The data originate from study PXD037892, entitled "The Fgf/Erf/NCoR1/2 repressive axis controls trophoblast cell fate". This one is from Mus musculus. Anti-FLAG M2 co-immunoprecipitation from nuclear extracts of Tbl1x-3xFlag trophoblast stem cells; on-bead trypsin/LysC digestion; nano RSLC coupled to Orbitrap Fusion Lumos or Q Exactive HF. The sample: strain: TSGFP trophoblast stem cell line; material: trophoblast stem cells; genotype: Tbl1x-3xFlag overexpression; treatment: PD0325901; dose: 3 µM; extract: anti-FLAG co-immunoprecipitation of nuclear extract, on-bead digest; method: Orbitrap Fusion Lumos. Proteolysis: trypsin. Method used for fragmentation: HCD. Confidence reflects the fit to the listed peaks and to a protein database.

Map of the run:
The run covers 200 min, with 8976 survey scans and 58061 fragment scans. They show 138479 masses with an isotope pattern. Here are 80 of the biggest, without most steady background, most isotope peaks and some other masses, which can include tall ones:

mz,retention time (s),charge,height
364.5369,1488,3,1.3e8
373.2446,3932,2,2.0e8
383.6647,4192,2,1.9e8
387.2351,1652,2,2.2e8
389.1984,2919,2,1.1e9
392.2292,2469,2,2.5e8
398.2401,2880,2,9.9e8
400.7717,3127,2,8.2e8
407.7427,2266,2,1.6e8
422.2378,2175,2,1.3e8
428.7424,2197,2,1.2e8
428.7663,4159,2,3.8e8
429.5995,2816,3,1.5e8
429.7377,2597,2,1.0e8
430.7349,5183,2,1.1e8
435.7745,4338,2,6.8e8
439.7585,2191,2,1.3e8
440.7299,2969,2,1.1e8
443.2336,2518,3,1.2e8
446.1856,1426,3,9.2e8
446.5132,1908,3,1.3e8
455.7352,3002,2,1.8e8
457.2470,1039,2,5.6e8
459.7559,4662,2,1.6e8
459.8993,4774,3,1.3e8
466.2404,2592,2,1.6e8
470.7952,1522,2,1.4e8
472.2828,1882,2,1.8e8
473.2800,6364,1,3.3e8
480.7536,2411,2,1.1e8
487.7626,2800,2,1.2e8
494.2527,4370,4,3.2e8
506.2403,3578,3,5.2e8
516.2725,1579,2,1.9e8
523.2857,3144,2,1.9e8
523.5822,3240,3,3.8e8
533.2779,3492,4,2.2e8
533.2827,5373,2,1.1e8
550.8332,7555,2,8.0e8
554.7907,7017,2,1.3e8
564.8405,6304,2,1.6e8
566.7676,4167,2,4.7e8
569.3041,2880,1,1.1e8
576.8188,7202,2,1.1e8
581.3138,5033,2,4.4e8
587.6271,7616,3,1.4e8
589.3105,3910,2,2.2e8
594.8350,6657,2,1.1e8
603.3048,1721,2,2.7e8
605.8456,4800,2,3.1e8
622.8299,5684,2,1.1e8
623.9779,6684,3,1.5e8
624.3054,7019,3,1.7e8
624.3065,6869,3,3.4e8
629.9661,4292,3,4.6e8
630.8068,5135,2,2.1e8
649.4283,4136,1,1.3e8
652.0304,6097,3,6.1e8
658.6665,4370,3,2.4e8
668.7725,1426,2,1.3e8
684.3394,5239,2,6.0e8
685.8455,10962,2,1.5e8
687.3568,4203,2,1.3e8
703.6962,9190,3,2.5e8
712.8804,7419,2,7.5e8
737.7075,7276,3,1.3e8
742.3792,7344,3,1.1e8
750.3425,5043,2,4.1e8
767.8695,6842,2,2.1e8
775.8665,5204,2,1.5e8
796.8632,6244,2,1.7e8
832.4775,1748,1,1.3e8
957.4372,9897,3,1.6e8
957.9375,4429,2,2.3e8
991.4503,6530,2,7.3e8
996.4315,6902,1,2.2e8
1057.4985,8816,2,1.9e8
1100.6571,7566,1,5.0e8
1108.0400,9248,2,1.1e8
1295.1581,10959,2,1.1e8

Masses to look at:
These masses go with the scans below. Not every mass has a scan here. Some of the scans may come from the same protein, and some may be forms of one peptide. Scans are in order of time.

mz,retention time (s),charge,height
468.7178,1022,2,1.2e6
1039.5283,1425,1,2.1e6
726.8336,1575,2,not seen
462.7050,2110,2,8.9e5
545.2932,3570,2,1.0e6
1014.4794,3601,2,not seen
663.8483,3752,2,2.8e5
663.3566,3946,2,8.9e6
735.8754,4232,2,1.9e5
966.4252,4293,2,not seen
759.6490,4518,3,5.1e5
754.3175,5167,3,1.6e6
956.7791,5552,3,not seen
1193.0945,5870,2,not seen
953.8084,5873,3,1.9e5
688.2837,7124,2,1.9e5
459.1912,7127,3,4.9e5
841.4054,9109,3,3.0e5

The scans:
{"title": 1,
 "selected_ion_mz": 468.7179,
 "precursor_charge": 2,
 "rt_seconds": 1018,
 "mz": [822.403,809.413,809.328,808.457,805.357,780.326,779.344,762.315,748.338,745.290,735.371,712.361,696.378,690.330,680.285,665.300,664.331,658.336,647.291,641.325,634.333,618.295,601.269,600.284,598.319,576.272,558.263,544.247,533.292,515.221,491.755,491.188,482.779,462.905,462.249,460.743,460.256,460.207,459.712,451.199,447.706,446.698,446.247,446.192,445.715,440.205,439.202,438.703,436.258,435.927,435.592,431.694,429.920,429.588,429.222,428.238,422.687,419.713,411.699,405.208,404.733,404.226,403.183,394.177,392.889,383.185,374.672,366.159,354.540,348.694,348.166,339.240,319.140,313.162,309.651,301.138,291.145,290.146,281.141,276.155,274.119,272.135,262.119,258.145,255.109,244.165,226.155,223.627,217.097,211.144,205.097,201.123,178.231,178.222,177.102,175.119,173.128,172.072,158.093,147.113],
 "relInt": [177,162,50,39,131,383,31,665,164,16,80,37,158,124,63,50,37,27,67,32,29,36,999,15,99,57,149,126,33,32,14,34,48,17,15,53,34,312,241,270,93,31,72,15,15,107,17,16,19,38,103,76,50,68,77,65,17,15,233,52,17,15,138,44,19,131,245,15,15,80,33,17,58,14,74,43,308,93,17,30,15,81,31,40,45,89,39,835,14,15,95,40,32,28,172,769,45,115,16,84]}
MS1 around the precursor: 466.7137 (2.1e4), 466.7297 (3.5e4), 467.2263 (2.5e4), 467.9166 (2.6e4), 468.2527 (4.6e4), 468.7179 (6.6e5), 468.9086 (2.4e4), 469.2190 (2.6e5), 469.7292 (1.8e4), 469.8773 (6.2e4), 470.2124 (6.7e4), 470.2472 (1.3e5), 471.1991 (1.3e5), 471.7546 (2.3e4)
Possible peptides:
  GGGFGDRDR, probability 99%
Protein: Probable ATP-dependent RNA helicase DDX17 (Ddx17, Q501J6)
Identified fragments:
m/z 175.12: y(1)
m/z 290.15: y(2)
m/z 446.25: y(3)
m/z 281.14: y(4)^2+
m/z 618.30: y(5)
m/z 309.65: y(5)^2+
m/z 383.19: y(6)^2+
m/z 411.70: y(7)^2+
m/z 440.21: y(8)^2+
m/z 172.07: b(3)
m/z 319.14: b(4)
m/z 491.19: b(6)
m/z 647.29: b(7)
m/z 762.32: b(8)
m/z 158.09: y(1)-NH3
m/z 272.14: y(2)-H2O
m/z 428.24: y(3)-H2O
m/z 429.22: y(3)-NH3
m/z 544.25: y(4)-NH3
m/z 600.28: y(5)-H2O
m/z 601.27: y(5)-NH3
m/z 301.14: y(5)-NH3^2+
m/z 748.34: y(6)-NH3
m/z 374.67: y(6)-NH3^2+
m/z 805.36: y(7)-NH3
m/z 403.18: y(7)-NH3^2+
m/z 431.69: y(8)-NH3^2+
m/z 745.29: b(8)-NH3
m/z 291.15: a(4)
m/z 459.71: precursor-H2O^2+
m/z 460.21: precursor-NH3^2+
m/z 177.10: internal GF-CO
m/z 205.10: internal GF
m/z 262.12: internal GGF

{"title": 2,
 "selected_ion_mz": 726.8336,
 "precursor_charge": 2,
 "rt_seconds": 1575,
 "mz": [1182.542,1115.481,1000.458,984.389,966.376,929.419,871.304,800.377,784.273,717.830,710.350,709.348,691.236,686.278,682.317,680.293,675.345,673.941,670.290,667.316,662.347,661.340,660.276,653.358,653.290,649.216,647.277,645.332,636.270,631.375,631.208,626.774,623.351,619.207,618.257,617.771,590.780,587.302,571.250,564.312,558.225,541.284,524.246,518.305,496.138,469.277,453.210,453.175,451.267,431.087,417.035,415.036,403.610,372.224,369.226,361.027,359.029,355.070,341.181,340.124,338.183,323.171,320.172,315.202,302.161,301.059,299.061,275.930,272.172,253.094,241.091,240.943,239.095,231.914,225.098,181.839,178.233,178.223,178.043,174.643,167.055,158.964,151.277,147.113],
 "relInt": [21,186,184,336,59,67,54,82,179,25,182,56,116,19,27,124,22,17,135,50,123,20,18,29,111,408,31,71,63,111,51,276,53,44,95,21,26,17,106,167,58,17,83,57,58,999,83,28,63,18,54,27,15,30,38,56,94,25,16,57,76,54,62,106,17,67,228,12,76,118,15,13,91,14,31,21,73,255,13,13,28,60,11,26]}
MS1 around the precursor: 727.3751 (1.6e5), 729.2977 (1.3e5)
Possible peptides:
  LSHDAESEDPGPAK, probability 99%
Protein: Ras-responsive element-binding protein 1 (Rreb1, Q3UH06)
Identified fragments:
m/z 147.11: y(1)
m/z 315.20: y(3)
m/z 372.22: y(4)
m/z 469.28: y(5)
m/z 800.38: y(8)
m/z 929.42: y(9)
m/z 1000.46: y(10)
m/z 1115.48: y(11)
m/z 626.77: y(12)^2+
m/z 670.29: y(13)^2+
m/z 338.18: b(3)
m/z 453.21: b(4)
m/z 524.25: b(5)
m/z 653.29: b(6)
m/z 984.39: b(9)
m/z 618.26: b(12)^2+
m/z 617.77: y(12)-H2O^2+
m/z 320.17: b(3)-H2O
m/z 966.38: b(9)-H2O
m/z 717.83: precursor-H2O^2+
m/z 225.10: internal SH
m/z 253.09: internal HD
m/z 323.17: internal PGPA
m/z 340.12: internal SHD
m/z 453.18: internal HDAE

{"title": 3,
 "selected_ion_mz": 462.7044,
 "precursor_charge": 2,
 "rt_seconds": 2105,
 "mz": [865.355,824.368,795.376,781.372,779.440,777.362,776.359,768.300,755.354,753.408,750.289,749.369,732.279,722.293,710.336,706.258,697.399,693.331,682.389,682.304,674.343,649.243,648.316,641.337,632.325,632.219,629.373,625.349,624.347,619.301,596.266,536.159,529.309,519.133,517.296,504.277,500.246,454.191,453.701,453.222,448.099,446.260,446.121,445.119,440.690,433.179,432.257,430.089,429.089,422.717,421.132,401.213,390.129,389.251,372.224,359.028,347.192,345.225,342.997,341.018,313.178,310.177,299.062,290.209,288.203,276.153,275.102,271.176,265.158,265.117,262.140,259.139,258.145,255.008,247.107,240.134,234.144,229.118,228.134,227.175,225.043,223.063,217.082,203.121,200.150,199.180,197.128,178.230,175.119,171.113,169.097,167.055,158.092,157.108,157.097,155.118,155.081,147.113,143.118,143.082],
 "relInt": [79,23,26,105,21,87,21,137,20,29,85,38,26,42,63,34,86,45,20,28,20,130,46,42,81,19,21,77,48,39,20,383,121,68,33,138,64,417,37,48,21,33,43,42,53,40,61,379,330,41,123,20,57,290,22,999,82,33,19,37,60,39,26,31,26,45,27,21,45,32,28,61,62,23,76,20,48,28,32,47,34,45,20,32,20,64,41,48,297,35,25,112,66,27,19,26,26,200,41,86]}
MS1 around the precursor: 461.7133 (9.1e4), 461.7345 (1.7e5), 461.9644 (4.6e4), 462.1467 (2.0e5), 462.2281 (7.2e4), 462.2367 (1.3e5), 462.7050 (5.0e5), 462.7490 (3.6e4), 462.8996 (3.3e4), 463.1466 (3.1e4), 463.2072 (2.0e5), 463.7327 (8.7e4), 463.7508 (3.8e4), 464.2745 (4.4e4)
Possible peptides:
  RC[+45.9877]DDLTR, probability 99%
Protein: Probable ATP-dependent RNA helicase DDX17 (Ddx17, Q501J6)
Identified fragments:
m/z 175.12: y(1)
m/z 389.25: y(3)
m/z 504.28: y(4)
m/z 619.30: y(5)
m/z 768.30: y(6)
m/z 421.13: b(3)
m/z 536.16: b(4)
m/z 649.24: b(5)
m/z 750.29: b(6)
m/z 157.11: y(1)-H2O
m/z 158.09: y(1)-NH3
m/z 259.14: y(2)-NH3
m/z 372.22: y(3)-NH3
m/z 519.13: b(4)-NH3
m/z 632.22: b(5)-NH3
m/z 732.28: b(6)-H2O
m/z 722.29: a(6)
m/z 453.70: precursor-H2O^2+
m/z 454.19: precursor-NH3^2+

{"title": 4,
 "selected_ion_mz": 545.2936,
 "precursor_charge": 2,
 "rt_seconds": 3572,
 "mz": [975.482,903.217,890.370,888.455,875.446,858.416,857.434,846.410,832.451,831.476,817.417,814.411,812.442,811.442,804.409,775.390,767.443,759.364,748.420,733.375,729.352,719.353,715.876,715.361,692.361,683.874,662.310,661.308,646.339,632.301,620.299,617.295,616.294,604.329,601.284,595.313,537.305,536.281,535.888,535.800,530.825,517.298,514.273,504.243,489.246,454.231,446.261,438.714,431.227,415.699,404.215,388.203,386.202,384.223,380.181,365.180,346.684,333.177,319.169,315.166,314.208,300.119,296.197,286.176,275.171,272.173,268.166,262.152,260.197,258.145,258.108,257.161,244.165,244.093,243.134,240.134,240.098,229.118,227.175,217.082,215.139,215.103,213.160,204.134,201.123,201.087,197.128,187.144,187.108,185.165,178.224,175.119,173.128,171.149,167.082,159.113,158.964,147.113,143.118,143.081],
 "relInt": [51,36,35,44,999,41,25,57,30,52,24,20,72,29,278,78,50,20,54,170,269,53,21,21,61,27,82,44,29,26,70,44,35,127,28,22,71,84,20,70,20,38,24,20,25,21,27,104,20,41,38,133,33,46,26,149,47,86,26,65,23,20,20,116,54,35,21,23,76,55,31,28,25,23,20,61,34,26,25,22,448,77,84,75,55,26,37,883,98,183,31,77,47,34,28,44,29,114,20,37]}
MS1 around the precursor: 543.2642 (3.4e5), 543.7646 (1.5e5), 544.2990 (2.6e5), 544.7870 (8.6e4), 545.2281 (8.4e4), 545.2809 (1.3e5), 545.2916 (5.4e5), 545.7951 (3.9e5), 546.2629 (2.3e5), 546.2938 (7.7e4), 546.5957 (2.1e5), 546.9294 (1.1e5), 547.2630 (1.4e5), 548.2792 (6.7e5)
Possible peptides:
  TLAAESLEQK, probability 99%
Protein: Ras-responsive element-binding protein 1 (Rreb1, Q3UH06)
Identified fragments:
m/z 147.11: y(1)
m/z 275.17: y(2)
m/z 404.22: y(3)
m/z 517.30: y(4)
m/z 604.33: y(5)
m/z 733.38: y(6)
m/z 804.41: y(7)
m/z 875.45: y(8)
m/z 215.14: b(2)
m/z 286.18: b(3)
m/z 257.16: y(2)-H2O
m/z 258.15: y(2)-NH3
m/z 386.20: y(3)-H2O
m/z 715.36: y(6)-H2O
m/z 857.43: y(8)-H2O
m/z 858.42: y(8)-NH3
m/z 197.13: b(2)-H2O
m/z 268.17: b(3)-H2O
m/z 187.14: a(2)
m/z 143.08: internal AA
m/z 173.13: internal SL-CO
m/z 201.09: internal AE
m/z 201.12: internal SL
m/z 217.08: internal ES
m/z 240.10: internal EQ-H2O
m/z 243.13: internal LE
m/z 258.11: internal EQ

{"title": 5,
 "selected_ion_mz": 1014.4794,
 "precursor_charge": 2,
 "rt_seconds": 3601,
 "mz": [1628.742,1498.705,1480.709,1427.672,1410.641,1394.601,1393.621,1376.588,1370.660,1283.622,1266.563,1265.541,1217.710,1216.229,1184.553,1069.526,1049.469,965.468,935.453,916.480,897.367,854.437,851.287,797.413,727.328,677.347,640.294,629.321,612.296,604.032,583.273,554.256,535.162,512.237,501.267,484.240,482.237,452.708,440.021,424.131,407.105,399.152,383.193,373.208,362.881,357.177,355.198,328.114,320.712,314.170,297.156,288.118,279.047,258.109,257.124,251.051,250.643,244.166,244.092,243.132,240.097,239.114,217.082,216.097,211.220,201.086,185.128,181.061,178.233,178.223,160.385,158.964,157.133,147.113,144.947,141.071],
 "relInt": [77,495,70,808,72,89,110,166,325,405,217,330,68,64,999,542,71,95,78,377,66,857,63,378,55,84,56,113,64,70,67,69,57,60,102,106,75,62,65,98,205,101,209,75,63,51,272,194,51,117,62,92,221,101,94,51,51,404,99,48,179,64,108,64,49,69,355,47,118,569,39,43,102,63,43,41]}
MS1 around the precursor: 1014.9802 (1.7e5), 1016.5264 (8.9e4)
Possible peptides:
  LAESEAGSVDSQGPAQQEPK, probability 99%
Protein: Ras-responsive element-binding protein 1 (Rreb1, Q3UH06)
Identified fragments:
m/z 147.11: y(1)
m/z 244.17: y(2)
m/z 373.21: y(3)
m/z 501.27: y(4)
m/z 629.32: y(5)
m/z 797.41: y(7)
m/z 854.44: y(8)
m/z 1069.53: y(10)
m/z 1184.55: y(11)
m/z 1283.62: y(12)
m/z 1370.66: y(13)
m/z 1427.67: y(14)
m/z 1498.71: y(15)
m/z 185.13: b(2)
m/z 314.17: b(3)
m/z 355.20: y(3)-H2O
m/z 484.24: y(4)-NH3
m/z 612.30: y(5)-NH3
m/z 965.47: y(9)-NH3
m/z 1410.64: y(14)-NH3
m/z 1480.71: y(15)-H2O
m/z 383.19: b(4)-H2O
m/z 512.24: b(5)-H2O
m/z 583.27: b(6)-H2O
m/z 640.29: b(7)-H2O
m/z 727.33: b(8)-H2O
m/z 157.13: a(2)
m/z 201.09: internal AE
m/z 216.10: internal SQ
m/z 217.08: internal ES
m/z 240.10: internal QE-H2O
m/z 257.12: internal QQ
m/z 258.11: internal QE
m/z 288.12: internal AES
m/z 297.16: internal PAQ
m/z 554.26: internal PAQQE

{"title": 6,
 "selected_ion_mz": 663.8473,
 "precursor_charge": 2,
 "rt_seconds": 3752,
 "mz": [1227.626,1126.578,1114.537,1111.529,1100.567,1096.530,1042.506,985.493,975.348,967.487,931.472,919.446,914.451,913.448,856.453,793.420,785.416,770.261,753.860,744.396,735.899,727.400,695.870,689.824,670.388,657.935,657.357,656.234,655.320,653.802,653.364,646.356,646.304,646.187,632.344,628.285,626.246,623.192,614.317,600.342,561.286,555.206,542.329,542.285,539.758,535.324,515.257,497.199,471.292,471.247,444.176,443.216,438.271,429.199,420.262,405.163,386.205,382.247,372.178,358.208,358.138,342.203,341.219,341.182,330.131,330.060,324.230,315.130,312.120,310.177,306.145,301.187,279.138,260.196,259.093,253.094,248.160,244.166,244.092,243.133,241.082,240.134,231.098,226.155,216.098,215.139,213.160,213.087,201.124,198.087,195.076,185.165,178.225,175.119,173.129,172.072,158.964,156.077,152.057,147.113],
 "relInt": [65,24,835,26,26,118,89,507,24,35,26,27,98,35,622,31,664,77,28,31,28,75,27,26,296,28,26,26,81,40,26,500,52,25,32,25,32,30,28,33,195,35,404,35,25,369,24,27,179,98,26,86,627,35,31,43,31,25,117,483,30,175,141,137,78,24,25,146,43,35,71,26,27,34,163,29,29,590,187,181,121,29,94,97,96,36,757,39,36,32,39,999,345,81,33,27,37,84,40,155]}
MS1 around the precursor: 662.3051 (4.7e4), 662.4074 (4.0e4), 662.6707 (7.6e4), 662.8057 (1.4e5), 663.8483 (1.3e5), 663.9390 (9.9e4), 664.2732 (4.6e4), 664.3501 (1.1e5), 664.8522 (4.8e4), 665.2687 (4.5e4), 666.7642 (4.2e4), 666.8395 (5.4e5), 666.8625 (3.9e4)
Possible peptides:
  VLEEAN[+0.9840]QAINPK, probability 99%
Protein: Probable ATP-dependent RNA helicase DDX17 (Ddx17, Q501J6)
Identified fragments:
m/z 147.11: y(1)
m/z 244.17: y(2)
m/z 358.21: y(3)
m/z 471.29: y(4)
m/z 542.33: y(5)
m/z 670.39: y(6)
m/z 785.42: y(7)
m/z 856.45: y(8)
m/z 985.49: y(9)
m/z 1114.54: y(10)
m/z 1227.63: y(11)
m/z 614.32: y(11)^2+
m/z 213.16: b(2)
m/z 342.20: b(3)
m/z 471.25: b(4)
m/z 542.29: b(5)
m/z 226.16: y(2)-H2O
m/z 341.18: y(3)-NH3
m/z 653.36: y(6)-NH3
m/z 967.49: y(9)-H2O
m/z 1096.53: y(10)-H2O
m/z 185.17: a(2)
m/z 215.14: internal LE-CO
m/z 216.10: internal N[+0.9840]Q-CO
m/z 231.10: internal EE-CO
m/z 241.08: internal EE-H2O
m/z 243.13: internal LE
m/z 244.09: internal N[+0.9840]Q
m/z 259.09: internal EE
m/z 312.12: internal EEA-H2O
m/z 315.13: internal AN[+0.9840]Q
m/z 330.13: internal EEA
m/z 372.18: internal LEE
m/z 443.22: internal LEEA

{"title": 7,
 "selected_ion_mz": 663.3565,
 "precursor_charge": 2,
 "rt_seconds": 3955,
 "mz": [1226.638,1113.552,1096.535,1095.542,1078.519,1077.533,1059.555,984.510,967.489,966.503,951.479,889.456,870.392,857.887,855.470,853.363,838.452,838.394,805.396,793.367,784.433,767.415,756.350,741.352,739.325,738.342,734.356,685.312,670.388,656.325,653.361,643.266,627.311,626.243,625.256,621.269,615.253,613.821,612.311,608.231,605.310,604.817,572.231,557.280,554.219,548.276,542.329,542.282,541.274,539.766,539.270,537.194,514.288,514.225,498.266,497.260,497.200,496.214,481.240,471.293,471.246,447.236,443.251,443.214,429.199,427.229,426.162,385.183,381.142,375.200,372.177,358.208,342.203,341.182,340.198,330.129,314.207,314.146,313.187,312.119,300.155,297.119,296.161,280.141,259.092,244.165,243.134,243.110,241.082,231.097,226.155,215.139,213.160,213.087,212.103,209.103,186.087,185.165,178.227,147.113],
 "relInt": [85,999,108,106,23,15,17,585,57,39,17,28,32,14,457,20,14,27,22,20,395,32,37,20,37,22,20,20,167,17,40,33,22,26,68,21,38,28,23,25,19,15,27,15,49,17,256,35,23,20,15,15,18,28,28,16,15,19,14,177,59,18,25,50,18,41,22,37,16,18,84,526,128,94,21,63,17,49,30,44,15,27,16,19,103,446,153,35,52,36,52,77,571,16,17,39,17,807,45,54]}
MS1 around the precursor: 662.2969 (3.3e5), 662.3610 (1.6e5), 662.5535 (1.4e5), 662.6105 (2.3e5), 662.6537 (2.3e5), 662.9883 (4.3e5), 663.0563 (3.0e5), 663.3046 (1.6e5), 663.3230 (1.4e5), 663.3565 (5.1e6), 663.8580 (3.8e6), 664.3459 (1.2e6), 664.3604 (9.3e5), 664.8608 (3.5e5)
Against scan 6, this peptide measures about 0.98 Da lighter. The peaks in common include that scan's b(4), b(5), y(1), y(2), y(3), y(4), y(5) and y(6). Shifted by that mass: scan 6's y(7) to 784.43, y(8) to 855.47, y(9) to 984.51, y(10) to 1113.55, y(11) to 1226.64.
Possible peptides:
  VLEEANQAINPK, probability 99%
Protein: Probable ATP-dependent RNA helicase DDX17 (Ddx17, Q501J6)
Identified fragments:
m/z 147.11: y(1)
m/z 244.17: y(2)
m/z 358.21: y(3)
m/z 471.29: y(4)
m/z 542.33: y(5)
m/z 670.39: y(6)
m/z 784.43: y(7)
m/z 855.47: y(8)
m/z 984.51: y(9)
m/z 1113.55: y(10)
m/z 557.28: y(10)^2+
m/z 1226.64: y(11)
m/z 613.82: y(11)^2+
m/z 213.16: b(2)
m/z 342.20: b(3)
m/z 471.25: b(4)
m/z 542.28: b(5)
m/z 656.33: b(6)
m/z 226.16: y(2)-H2O
m/z 340.20: y(3)-H2O
m/z 341.18: y(3)-NH3
m/z 653.36: y(6)-NH3
m/z 966.50: y(9)-H2O
m/z 967.49: y(9)-NH3
m/z 1095.54: y(10)-H2O
m/z 1096.54: y(10)-NH3
m/z 548.28: y(10)-H2O^2+
m/z 604.82: y(11)-H2O^2+
m/z 605.31: y(11)-NH3^2+
m/z 838.39: b(8)-NH3
m/z 951.48: b(9)-NH3
m/z 185.17: a(2)
m/z 314.21: a(3)
m/z 443.25: a(4)
m/z 514.29: a(5)
m/z 186.09: internal AN
m/z 212.10: internal NP
m/z 215.14: internal LE-CO
m/z 231.10: internal EE-CO
m/z 241.08: internal EE-H2O
m/z 243.11: internal NQ
m/z 243.13: internal LE
m/z 259.09: internal EE
m/z 312.12: internal EEA-H2O
m/z 313.19: internal QAI
m/z 314.15: internal ANQ
m/z 330.13: internal EEA
m/z 372.18: internal LEE
m/z 385.18: internal ANQA
m/z 427.23: internal NQAI
m/z 443.21: internal LEEA

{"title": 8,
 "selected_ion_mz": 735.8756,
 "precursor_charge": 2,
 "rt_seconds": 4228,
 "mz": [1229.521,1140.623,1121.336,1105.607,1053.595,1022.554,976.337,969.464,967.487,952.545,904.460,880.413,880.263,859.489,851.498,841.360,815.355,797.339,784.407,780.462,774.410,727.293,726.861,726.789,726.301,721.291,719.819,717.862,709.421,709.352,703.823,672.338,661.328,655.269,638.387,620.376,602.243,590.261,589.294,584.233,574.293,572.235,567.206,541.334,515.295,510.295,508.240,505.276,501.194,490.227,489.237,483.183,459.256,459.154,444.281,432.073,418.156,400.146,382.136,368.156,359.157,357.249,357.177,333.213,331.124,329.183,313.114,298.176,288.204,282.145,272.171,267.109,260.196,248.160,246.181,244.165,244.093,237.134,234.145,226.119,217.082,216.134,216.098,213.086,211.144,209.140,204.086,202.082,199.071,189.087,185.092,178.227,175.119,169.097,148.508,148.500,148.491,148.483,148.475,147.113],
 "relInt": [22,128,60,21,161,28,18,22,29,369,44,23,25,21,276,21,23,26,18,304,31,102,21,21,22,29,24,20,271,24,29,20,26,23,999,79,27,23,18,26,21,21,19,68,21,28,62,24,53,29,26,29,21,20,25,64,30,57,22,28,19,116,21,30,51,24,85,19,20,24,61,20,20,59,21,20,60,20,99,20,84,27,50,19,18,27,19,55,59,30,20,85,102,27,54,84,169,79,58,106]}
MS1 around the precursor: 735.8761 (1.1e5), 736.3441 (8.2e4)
Possible peptides:
  DTNSTTAAAPPSPLK, probability 99%
Protein: Ras-responsive element-binding protein 1 (Rreb1, Q3UH06)
Identified fragments:
m/z 147.11: y(1)
m/z 260.20: y(2)
m/z 357.25: y(3)
m/z 444.28: y(4)
m/z 541.33: y(5)
m/z 638.39: y(6)
m/z 709.42: y(7)
m/z 780.46: y(8)
m/z 851.50: y(9)
m/z 952.55: y(10)
m/z 1053.60: y(11)
m/z 1140.62: y(12)
m/z 217.08: b(2)
m/z 331.12: b(3)
m/z 418.16: b(4)
m/z 620.38: y(6)-H2O
m/z 199.07: b(2)-H2O
m/z 313.11: b(3)-H2O
m/z 400.15: b(4)-H2O
m/z 501.19: b(5)-H2O
m/z 602.24: b(6)-H2O
m/z 815.36: b(9)-H2O
m/z 189.09: a(2)
m/z 169.10: internal AP
m/z 185.09: internal PS
m/z 202.08: internal NS
m/z 211.14: internal PL
m/z 216.10: internal TN
m/z 282.15: internal PPS
m/z 298.18: internal SPL

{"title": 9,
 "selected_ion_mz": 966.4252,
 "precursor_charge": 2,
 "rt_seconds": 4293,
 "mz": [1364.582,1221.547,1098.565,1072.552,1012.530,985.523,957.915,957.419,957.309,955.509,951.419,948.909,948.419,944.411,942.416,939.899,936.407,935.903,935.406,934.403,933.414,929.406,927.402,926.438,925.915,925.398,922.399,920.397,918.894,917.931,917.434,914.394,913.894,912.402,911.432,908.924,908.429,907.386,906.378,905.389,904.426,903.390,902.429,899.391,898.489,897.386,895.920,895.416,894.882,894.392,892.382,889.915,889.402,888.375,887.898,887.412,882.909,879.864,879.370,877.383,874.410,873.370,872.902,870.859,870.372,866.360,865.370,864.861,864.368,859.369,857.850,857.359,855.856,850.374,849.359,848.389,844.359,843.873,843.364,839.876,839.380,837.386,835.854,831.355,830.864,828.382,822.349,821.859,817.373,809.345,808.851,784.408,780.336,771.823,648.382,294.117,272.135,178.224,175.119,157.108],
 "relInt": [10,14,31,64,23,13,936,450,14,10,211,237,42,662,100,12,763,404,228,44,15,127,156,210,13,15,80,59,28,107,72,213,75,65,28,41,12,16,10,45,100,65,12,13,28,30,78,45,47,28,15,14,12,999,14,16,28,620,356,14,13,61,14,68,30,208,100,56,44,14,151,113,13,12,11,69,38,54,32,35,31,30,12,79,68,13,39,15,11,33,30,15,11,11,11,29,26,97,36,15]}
Possible peptides: unknown

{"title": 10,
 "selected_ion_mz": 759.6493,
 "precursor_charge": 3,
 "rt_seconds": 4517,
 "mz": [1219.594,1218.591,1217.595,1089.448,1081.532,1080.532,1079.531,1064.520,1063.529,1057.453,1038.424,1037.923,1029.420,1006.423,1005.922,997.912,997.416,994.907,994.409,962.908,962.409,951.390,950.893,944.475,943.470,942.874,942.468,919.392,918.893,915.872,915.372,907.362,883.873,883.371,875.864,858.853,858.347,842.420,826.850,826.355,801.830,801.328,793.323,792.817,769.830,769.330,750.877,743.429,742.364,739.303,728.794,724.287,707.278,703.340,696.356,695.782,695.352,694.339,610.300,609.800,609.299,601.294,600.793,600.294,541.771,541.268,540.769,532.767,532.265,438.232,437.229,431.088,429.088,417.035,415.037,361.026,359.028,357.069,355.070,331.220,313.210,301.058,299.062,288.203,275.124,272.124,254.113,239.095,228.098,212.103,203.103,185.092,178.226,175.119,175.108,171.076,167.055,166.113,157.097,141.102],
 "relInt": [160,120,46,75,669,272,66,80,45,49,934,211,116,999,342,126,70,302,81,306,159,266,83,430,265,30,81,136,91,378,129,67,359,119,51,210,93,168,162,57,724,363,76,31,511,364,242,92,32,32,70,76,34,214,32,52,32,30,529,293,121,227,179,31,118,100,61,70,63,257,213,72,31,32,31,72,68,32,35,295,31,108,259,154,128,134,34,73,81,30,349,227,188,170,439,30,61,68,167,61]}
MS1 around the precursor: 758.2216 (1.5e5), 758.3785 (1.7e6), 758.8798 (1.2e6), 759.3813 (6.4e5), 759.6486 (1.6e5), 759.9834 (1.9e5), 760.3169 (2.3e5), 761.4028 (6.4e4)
Possible peptides:
  TTSSANNPNLM[+15.9949]YQDEC[+45.9877]DRR, probability 99%
Protein: Probable ATP-dependent RNA helicase DDX17 (Ddx17, Q501J6)
Identified fragments:
m/z 175.12: y(1)
m/z 331.22: y(2)
m/z 166.11: y(2)^2+
m/z 724.29: y(5)
m/z 695.78: y(10)^2+
m/z 801.33: y(12)^2+
m/z 858.35: y(13)^2+
m/z 915.37: y(14)^2+
m/z 950.89: y(15)^2+
m/z 994.41: y(16)^2+
m/z 1037.92: y(17)^2+
m/z 203.10: b(2)
m/z 313.21: y(2)-H2O
m/z 769.33: y(12)-CH4SO^2+
m/z 792.82: y(12)-NH3^2+
m/z 826.36: y(13)-CH4SO^2+
m/z 883.37: y(14)-CH4SO^2+
m/z 918.89: y(15)-CH4SO^2+
m/z 962.41: y(16)-CH4SO^2+
m/z 1005.92: y(17)-CH4SO^2+
m/z 1029.42: y(17)-NH3^2+
m/z 185.09: b(2)-H2O
m/z 272.12: b(3)-H2O
m/z 175.11: a(2)
m/z 769.83: y(12)-CH4SO^2+ iso1
m/z 919.39: y(15)-CH4SO^2+ iso1
m/z 962.91: y(16)-CH4SO^2+ iso1

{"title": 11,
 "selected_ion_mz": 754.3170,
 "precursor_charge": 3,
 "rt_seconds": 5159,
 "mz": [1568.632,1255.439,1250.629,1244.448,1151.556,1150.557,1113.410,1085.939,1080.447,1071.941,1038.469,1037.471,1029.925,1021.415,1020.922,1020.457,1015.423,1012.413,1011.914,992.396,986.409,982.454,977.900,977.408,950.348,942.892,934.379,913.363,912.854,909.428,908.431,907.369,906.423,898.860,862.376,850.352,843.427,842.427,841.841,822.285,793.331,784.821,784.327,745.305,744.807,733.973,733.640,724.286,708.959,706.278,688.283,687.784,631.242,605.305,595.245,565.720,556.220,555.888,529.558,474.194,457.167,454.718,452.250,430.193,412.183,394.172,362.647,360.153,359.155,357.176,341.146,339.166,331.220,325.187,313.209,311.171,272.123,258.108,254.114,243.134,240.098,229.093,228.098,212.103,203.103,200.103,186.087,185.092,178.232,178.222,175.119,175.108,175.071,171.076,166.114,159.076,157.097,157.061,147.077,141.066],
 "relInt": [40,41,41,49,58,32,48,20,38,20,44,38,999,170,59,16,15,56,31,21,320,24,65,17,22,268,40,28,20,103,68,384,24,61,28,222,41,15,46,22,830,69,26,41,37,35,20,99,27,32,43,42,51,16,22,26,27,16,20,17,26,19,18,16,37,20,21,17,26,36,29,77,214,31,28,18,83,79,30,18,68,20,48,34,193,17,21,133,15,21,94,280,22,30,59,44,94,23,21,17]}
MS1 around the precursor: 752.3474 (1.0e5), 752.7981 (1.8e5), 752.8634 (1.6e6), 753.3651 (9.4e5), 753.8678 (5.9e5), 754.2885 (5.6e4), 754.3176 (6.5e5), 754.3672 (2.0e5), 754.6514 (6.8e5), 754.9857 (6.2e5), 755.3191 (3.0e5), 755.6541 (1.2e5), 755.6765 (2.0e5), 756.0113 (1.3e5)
Relative to scan 10, this peptide measures about 16.00 Da lighter. Recurring here: that scan's b(2), y(1), y(2), y(2)^2+ and y(5). Moved by the same mass, divided by the ion's charge: that scan's y(10)^2+ to 687.78, y(12)^2+ to 793.33, y(13)^2+ to 850.35, y(14)^2+ to 907.37, y(15)^2+ to 942.89.
Possible peptides:
  TTSSANNPNLMYQDEC[+45.9877]DRR, probability 99%
Protein: Probable ATP-dependent RNA helicase DDX17 (Ddx17, Q501J6)
Identified fragments:
m/z 175.12: y(1)
m/z 331.22: y(2)
m/z 166.11: y(2)^2+
m/z 595.25: y(4)
m/z 724.29: y(5)
m/z 362.65: y(5)^2+
m/z 565.72: y(8)^2+
m/z 631.24: y(9)^2+
m/z 687.78: y(10)^2+
m/z 744.81: y(11)^2+
m/z 793.33: y(12)^2+
m/z 850.35: y(13)^2+
m/z 907.37: y(14)^2+
m/z 942.89: y(15)^2+
m/z 986.41: y(16)^2+
m/z 1029.93: y(17)^2+
m/z 1080.45: y(18)^2+
m/z 203.10: b(2)
m/z 313.21: y(2)-H2O
m/z 706.28: y(5)-H2O
m/z 822.29: y(6)-NH3
m/z 950.35: y(7)-NH3
m/z 1113.41: y(8)-NH3
m/z 1244.45: y(9)-NH3
m/z 1568.63: y(12)-NH3
m/z 784.33: y(12)-H2O^2+
m/z 784.82: y(12)-NH3^2+
m/z 841.84: y(13)-NH3^2+
m/z 898.86: y(14)-NH3^2+
m/z 934.38: y(15)-NH3^2+
m/z 977.41: y(16)-H2O^2+
m/z 977.90: y(16)-NH3^2+
m/z 1020.92: y(17)-H2O^2+
m/z 1021.42: y(17)-NH3^2+
m/z 1071.94: y(18)-NH3^2+
m/z 185.09: b(2)-H2O
m/z 272.12: b(3)-H2O
m/z 359.16: b(4)-H2O
m/z 430.19: b(5)-H2O
m/z 982.45: b(10)-H2O
m/z 175.11: a(2)
m/z 141.07: internal SA-H2O
m/z 147.08: internal SS-CO
m/z 157.06: internal SS-H2O
m/z 159.08: internal SA
m/z 175.07: internal SS
m/z 186.09: internal AN
m/z 212.10: internal NP
m/z 229.09: internal NN
m/z 325.19: internal PNL
m/z 360.15: internal SSAN
m/z 688.28: y(10)^2+ iso1
m/z 745.31: y(11)^2+ iso1

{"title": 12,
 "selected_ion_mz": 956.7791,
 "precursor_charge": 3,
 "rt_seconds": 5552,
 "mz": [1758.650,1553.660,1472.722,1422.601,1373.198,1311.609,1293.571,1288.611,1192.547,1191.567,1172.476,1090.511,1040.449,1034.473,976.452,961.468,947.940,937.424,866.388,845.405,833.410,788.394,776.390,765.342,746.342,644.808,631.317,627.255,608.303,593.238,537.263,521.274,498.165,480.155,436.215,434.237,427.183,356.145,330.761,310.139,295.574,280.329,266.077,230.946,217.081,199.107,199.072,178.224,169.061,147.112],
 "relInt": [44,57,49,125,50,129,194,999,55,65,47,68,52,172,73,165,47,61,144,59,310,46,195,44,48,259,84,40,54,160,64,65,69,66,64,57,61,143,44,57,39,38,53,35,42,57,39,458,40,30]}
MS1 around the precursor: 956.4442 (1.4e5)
Possible peptides:
  ESSEPPPAASSPEEALPTEQGPAATSSSR selected as M+1, probability 99%
Protein: Ras-responsive element-binding protein 1 (Rreb1, Q3UH06)
Identified fragments:
m/z 436.22: y(4)
m/z 537.26: y(5)
m/z 608.30: y(6)
m/z 776.39: y(8)
m/z 833.41: y(9)
m/z 961.47: y(10)
m/z 1090.51: y(11)
m/z 1191.57: y(12)
m/z 1288.61: y(13)
m/z 644.81: y(13)^2+
m/z 1472.72: y(15)
m/z 217.08: b(2)
m/z 627.26: b(6)
m/z 866.39: b(9)
m/z 1040.45: b(11)
m/z 199.07: b(2)-H2O
m/z 199.11: internal PT
m/z 356.15: internal PEE
m/z 427.18: internal PEEA
m/z 434.24: internal PPPAA
m/z 521.27: internal PPPAAS

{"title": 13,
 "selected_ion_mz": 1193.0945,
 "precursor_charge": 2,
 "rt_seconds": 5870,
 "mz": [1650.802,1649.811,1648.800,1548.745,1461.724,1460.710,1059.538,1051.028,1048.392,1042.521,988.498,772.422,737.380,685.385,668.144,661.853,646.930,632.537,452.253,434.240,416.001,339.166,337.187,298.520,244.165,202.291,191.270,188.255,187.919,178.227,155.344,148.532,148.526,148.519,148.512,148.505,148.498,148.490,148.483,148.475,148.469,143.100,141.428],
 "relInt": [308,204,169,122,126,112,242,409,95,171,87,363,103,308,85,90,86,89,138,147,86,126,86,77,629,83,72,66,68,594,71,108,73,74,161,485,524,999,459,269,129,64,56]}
Possible peptides:
  VADPGPSITSSNTVATDSPGSSIPK, probability 90%
Protein: Ras-responsive element-binding protein 1 (Rreb1, Q3UH06)
Identified fragments:
m/z 244.17: y(2)
m/z 685.39: y(7)
m/z 772.42: y(8)
m/z 988.50: y(10)
m/z 1059.54: y(11)
m/z 1460.71: y(15)
m/z 1648.80: y(17)
m/z 737.38: b(8)
m/z 1042.52: y(11)-NH3
m/z 339.17: internal PGPS
m/z 452.25: internal PGPSI
m/z 1461.72: y(15) iso1
m/z 1649.81: y(17) iso1
m/z 1650.80: y(17) iso2

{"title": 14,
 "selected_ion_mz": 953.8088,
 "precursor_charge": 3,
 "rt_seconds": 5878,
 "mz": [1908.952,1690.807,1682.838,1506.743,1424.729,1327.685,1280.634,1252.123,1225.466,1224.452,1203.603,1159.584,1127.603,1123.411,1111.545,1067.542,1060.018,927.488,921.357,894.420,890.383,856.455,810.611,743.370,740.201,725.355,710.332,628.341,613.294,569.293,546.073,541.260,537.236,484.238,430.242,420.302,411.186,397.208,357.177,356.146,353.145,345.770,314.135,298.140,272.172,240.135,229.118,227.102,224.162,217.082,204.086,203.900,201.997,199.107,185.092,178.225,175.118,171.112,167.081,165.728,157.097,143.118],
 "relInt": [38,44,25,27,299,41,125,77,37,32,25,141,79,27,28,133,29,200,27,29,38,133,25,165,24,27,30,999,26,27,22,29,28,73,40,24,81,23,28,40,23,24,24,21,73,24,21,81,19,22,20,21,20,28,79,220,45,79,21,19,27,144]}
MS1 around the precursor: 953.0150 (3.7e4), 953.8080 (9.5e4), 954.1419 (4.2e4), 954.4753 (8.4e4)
Possible peptides:
  AVEGPSPSPEPEEKPAESLAIDPTPGTR selected as M+1, probability 90%
Protein: Ras-responsive element-binding protein 1 (Rreb1, Q3UH06)
Identified fragments:
m/z 175.12: y(1)
m/z 430.24: y(4)
m/z 628.34: y(6)
m/z 743.37: y(7)
m/z 856.46: y(8)
m/z 927.49: y(9)
m/z 1127.60: y(11)
m/z 1327.69: y(13)
m/z 1424.73: y(14)
m/z 1067.54: y(20)^2+
m/z 1159.58: y(22)^2+
m/z 171.11: b(2)
m/z 357.18: b(4)
m/z 541.26: b(6)
m/z 725.36: b(8)
m/z 143.12: a(2)
m/z 157.10: internal PS-CO
m/z 167.08: internal PS-H2O
m/z 185.09: internal PS
m/z 199.11: internal PT
m/z 217.08: internal ES
m/z 227.10: internal PE
m/z 229.12: internal VE
m/z 298.14: internal PAE
m/z 314.14: internal SPE
m/z 356.15: internal EPE
m/z 397.21: internal AIDP
m/z 411.19: internal PSPE
m/z 484.24: internal PEEK
m/z 569.29: internal PAESLA
m/z 710.33: internal PEPEEK

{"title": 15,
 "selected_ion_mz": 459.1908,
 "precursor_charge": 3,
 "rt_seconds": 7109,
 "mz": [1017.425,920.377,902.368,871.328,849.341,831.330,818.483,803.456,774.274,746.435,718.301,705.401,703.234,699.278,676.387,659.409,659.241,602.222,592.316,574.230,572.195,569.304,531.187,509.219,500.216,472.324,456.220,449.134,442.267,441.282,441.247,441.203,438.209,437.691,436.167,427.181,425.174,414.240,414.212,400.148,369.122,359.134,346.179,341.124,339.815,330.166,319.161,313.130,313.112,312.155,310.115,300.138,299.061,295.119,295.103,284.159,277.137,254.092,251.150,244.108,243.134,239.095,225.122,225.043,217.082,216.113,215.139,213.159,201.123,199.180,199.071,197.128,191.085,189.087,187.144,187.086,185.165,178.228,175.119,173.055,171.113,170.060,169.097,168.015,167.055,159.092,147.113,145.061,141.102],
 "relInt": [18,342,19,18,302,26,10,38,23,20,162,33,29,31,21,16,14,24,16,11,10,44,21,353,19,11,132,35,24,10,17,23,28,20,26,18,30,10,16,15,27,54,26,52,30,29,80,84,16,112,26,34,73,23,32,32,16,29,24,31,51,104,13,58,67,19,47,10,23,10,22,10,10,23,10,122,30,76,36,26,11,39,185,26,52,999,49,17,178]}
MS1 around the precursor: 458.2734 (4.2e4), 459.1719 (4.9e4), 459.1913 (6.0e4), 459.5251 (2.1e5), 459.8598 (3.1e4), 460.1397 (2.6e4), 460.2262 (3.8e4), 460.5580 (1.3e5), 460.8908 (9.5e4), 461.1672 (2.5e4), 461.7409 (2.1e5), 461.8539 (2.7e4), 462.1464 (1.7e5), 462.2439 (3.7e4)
Possible peptides:
  DGWPAMC[+45.9877]IHGDK, probability 99%
Protein: Probable ATP-dependent RNA helicase DDX17 (Ddx17, Q501J6)
Identified fragments:
m/z 147.11: y(1)
m/z 319.16: y(3)
m/z 456.22: y(4)
m/z 569.30: y(5)
m/z 718.30: y(6)
m/z 849.34: y(7)
m/z 425.17: y(7)^2+
m/z 920.38: y(8)
m/z 1017.43: y(9)
m/z 509.22: y(9)^2+
m/z 339.82: y(9)^3+
m/z 173.06: b(2)
m/z 359.13: b(3)
m/z 438.21: y(4)-H2O
m/z 831.33: y(7)-H2O
m/z 902.37: y(8)-H2O
m/z 500.22: y(9)-H2O^2+
m/z 341.12: b(3)-H2O
m/z 145.06: a(2)
m/z 141.10: internal PA-CO
m/z 169.10: internal PA
m/z 216.11: internal GW-CO
m/z 244.11: internal GW
m/z 251.15: internal IH
m/z 300.14: internal PAM
m/z 310.12: internal HGD
m/z 400.15: internal C[+45.9877]IH
m/z 449.13: internal PAMC[+45.9877]
m/z 531.19: internal MC[+45.9877]IH
m/z 699.28: internal PAMC[+45.9877]IH
m/z 159.09: imm W

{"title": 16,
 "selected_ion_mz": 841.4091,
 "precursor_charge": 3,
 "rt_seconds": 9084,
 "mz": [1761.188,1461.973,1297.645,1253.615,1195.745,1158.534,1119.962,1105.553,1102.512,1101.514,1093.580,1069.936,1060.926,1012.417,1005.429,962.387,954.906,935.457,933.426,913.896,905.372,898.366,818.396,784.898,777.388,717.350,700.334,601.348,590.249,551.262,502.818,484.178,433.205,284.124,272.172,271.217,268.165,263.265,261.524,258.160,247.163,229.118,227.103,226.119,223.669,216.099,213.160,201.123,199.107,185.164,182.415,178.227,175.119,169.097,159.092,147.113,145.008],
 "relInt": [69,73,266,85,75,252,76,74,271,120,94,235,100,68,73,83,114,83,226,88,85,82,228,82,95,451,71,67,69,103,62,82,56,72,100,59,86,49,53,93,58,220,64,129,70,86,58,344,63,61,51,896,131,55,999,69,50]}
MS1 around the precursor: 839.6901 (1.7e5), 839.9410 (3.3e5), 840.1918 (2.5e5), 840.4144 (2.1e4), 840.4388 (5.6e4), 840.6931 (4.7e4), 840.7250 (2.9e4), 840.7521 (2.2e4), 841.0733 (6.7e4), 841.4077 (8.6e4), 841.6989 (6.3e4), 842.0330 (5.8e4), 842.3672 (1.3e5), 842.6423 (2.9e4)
Possible peptides:
  DIESYVLATNSGLGPADTPTDAASR selected as M+1, probability 90%
Protein: Ras-responsive element-binding protein 1 (Rreb1, Q3UH06)
Identified fragments:
m/z 175.12: y(1)
m/z 717.35: y(7)
m/z 818.40: y(8)
m/z 933.43: y(9)
m/z 1101.51: y(11)
m/z 551.26: y(11)^2+
m/z 1158.53: y(12)
m/z 229.12: b(2)
m/z 700.33: y(7)-NH3
m/z 1253.62: y(13)-H2O
m/z 590.25: b(5)-H2O
m/z 201.12: a(2)
m/z 226.12: internal GPA
m/z 268.17: internal LGP
m/z 284.12: internal PAD
m/z 1102.51: y(11) iso1

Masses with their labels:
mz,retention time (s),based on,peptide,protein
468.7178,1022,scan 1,GGGFGDRDR,Ddx17
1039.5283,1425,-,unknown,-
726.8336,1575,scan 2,LSHDAESEDPGPAK,Rreb1
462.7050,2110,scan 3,RC[+45.9877]DDLTR,Ddx17
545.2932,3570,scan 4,TLAAESLEQK,Rreb1
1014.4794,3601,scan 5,LAESEAGSVDSQGPAQQEPK,Rreb1
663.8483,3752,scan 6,VLEEAN[+0.9840]QAINPK,Ddx17
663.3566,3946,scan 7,VLEEANQAINPK,Ddx17
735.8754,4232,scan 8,DTNSTTAAAPPSPLK,Rreb1
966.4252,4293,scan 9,unknown,-
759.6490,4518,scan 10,TTSSANNPNLM[+15.9949]YQDEC[+45.9877]DRR,Ddx17
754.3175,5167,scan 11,TTSSANNPNLMYQDEC[+45.9877]DRR,Ddx17
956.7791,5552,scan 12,ESSEPPPAASSPEEALPTEQGPAATSSSR selected as M+1,Rreb1
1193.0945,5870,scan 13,VADPGPSITSSNTVATDSPGSSIPK,Rreb1
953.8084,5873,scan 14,AVEGPSPSPEPEEKPAESLAIDPTPGTR selected as M+1,Rreb1
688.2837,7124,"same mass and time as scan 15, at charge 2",DGWPAMC[+45.9877]IHGDK,Ddx17
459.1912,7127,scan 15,DGWPAMC[+45.9877]IHGDK,Ddx17
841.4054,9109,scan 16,DIESYVLATNSGLGPADTPTDAASR selected as M+1,Rreb1

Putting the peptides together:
- Scans 1, 3, 6, 7, 10, 11 and 15: 5 peptides of Probable ATP-dependent RNA helicase DDX17 (Ddx17, Q501J6). These scans cover residues 3-11, 351-357, 362-373, 457-468 and 490-508 of its 650 residues.
- Scans 2, 4, 5, 8, 12, 13, 14 and 16: 8 peptides of Ras-responsive element-binding protein 1 (Rreb1, Q3UH06). These scans cover residues 150-164, 174-187, 350-359, 818-842, 1091-1115, 1128-1156, 1380-1399 and 1445-1472 of its 1700 residues.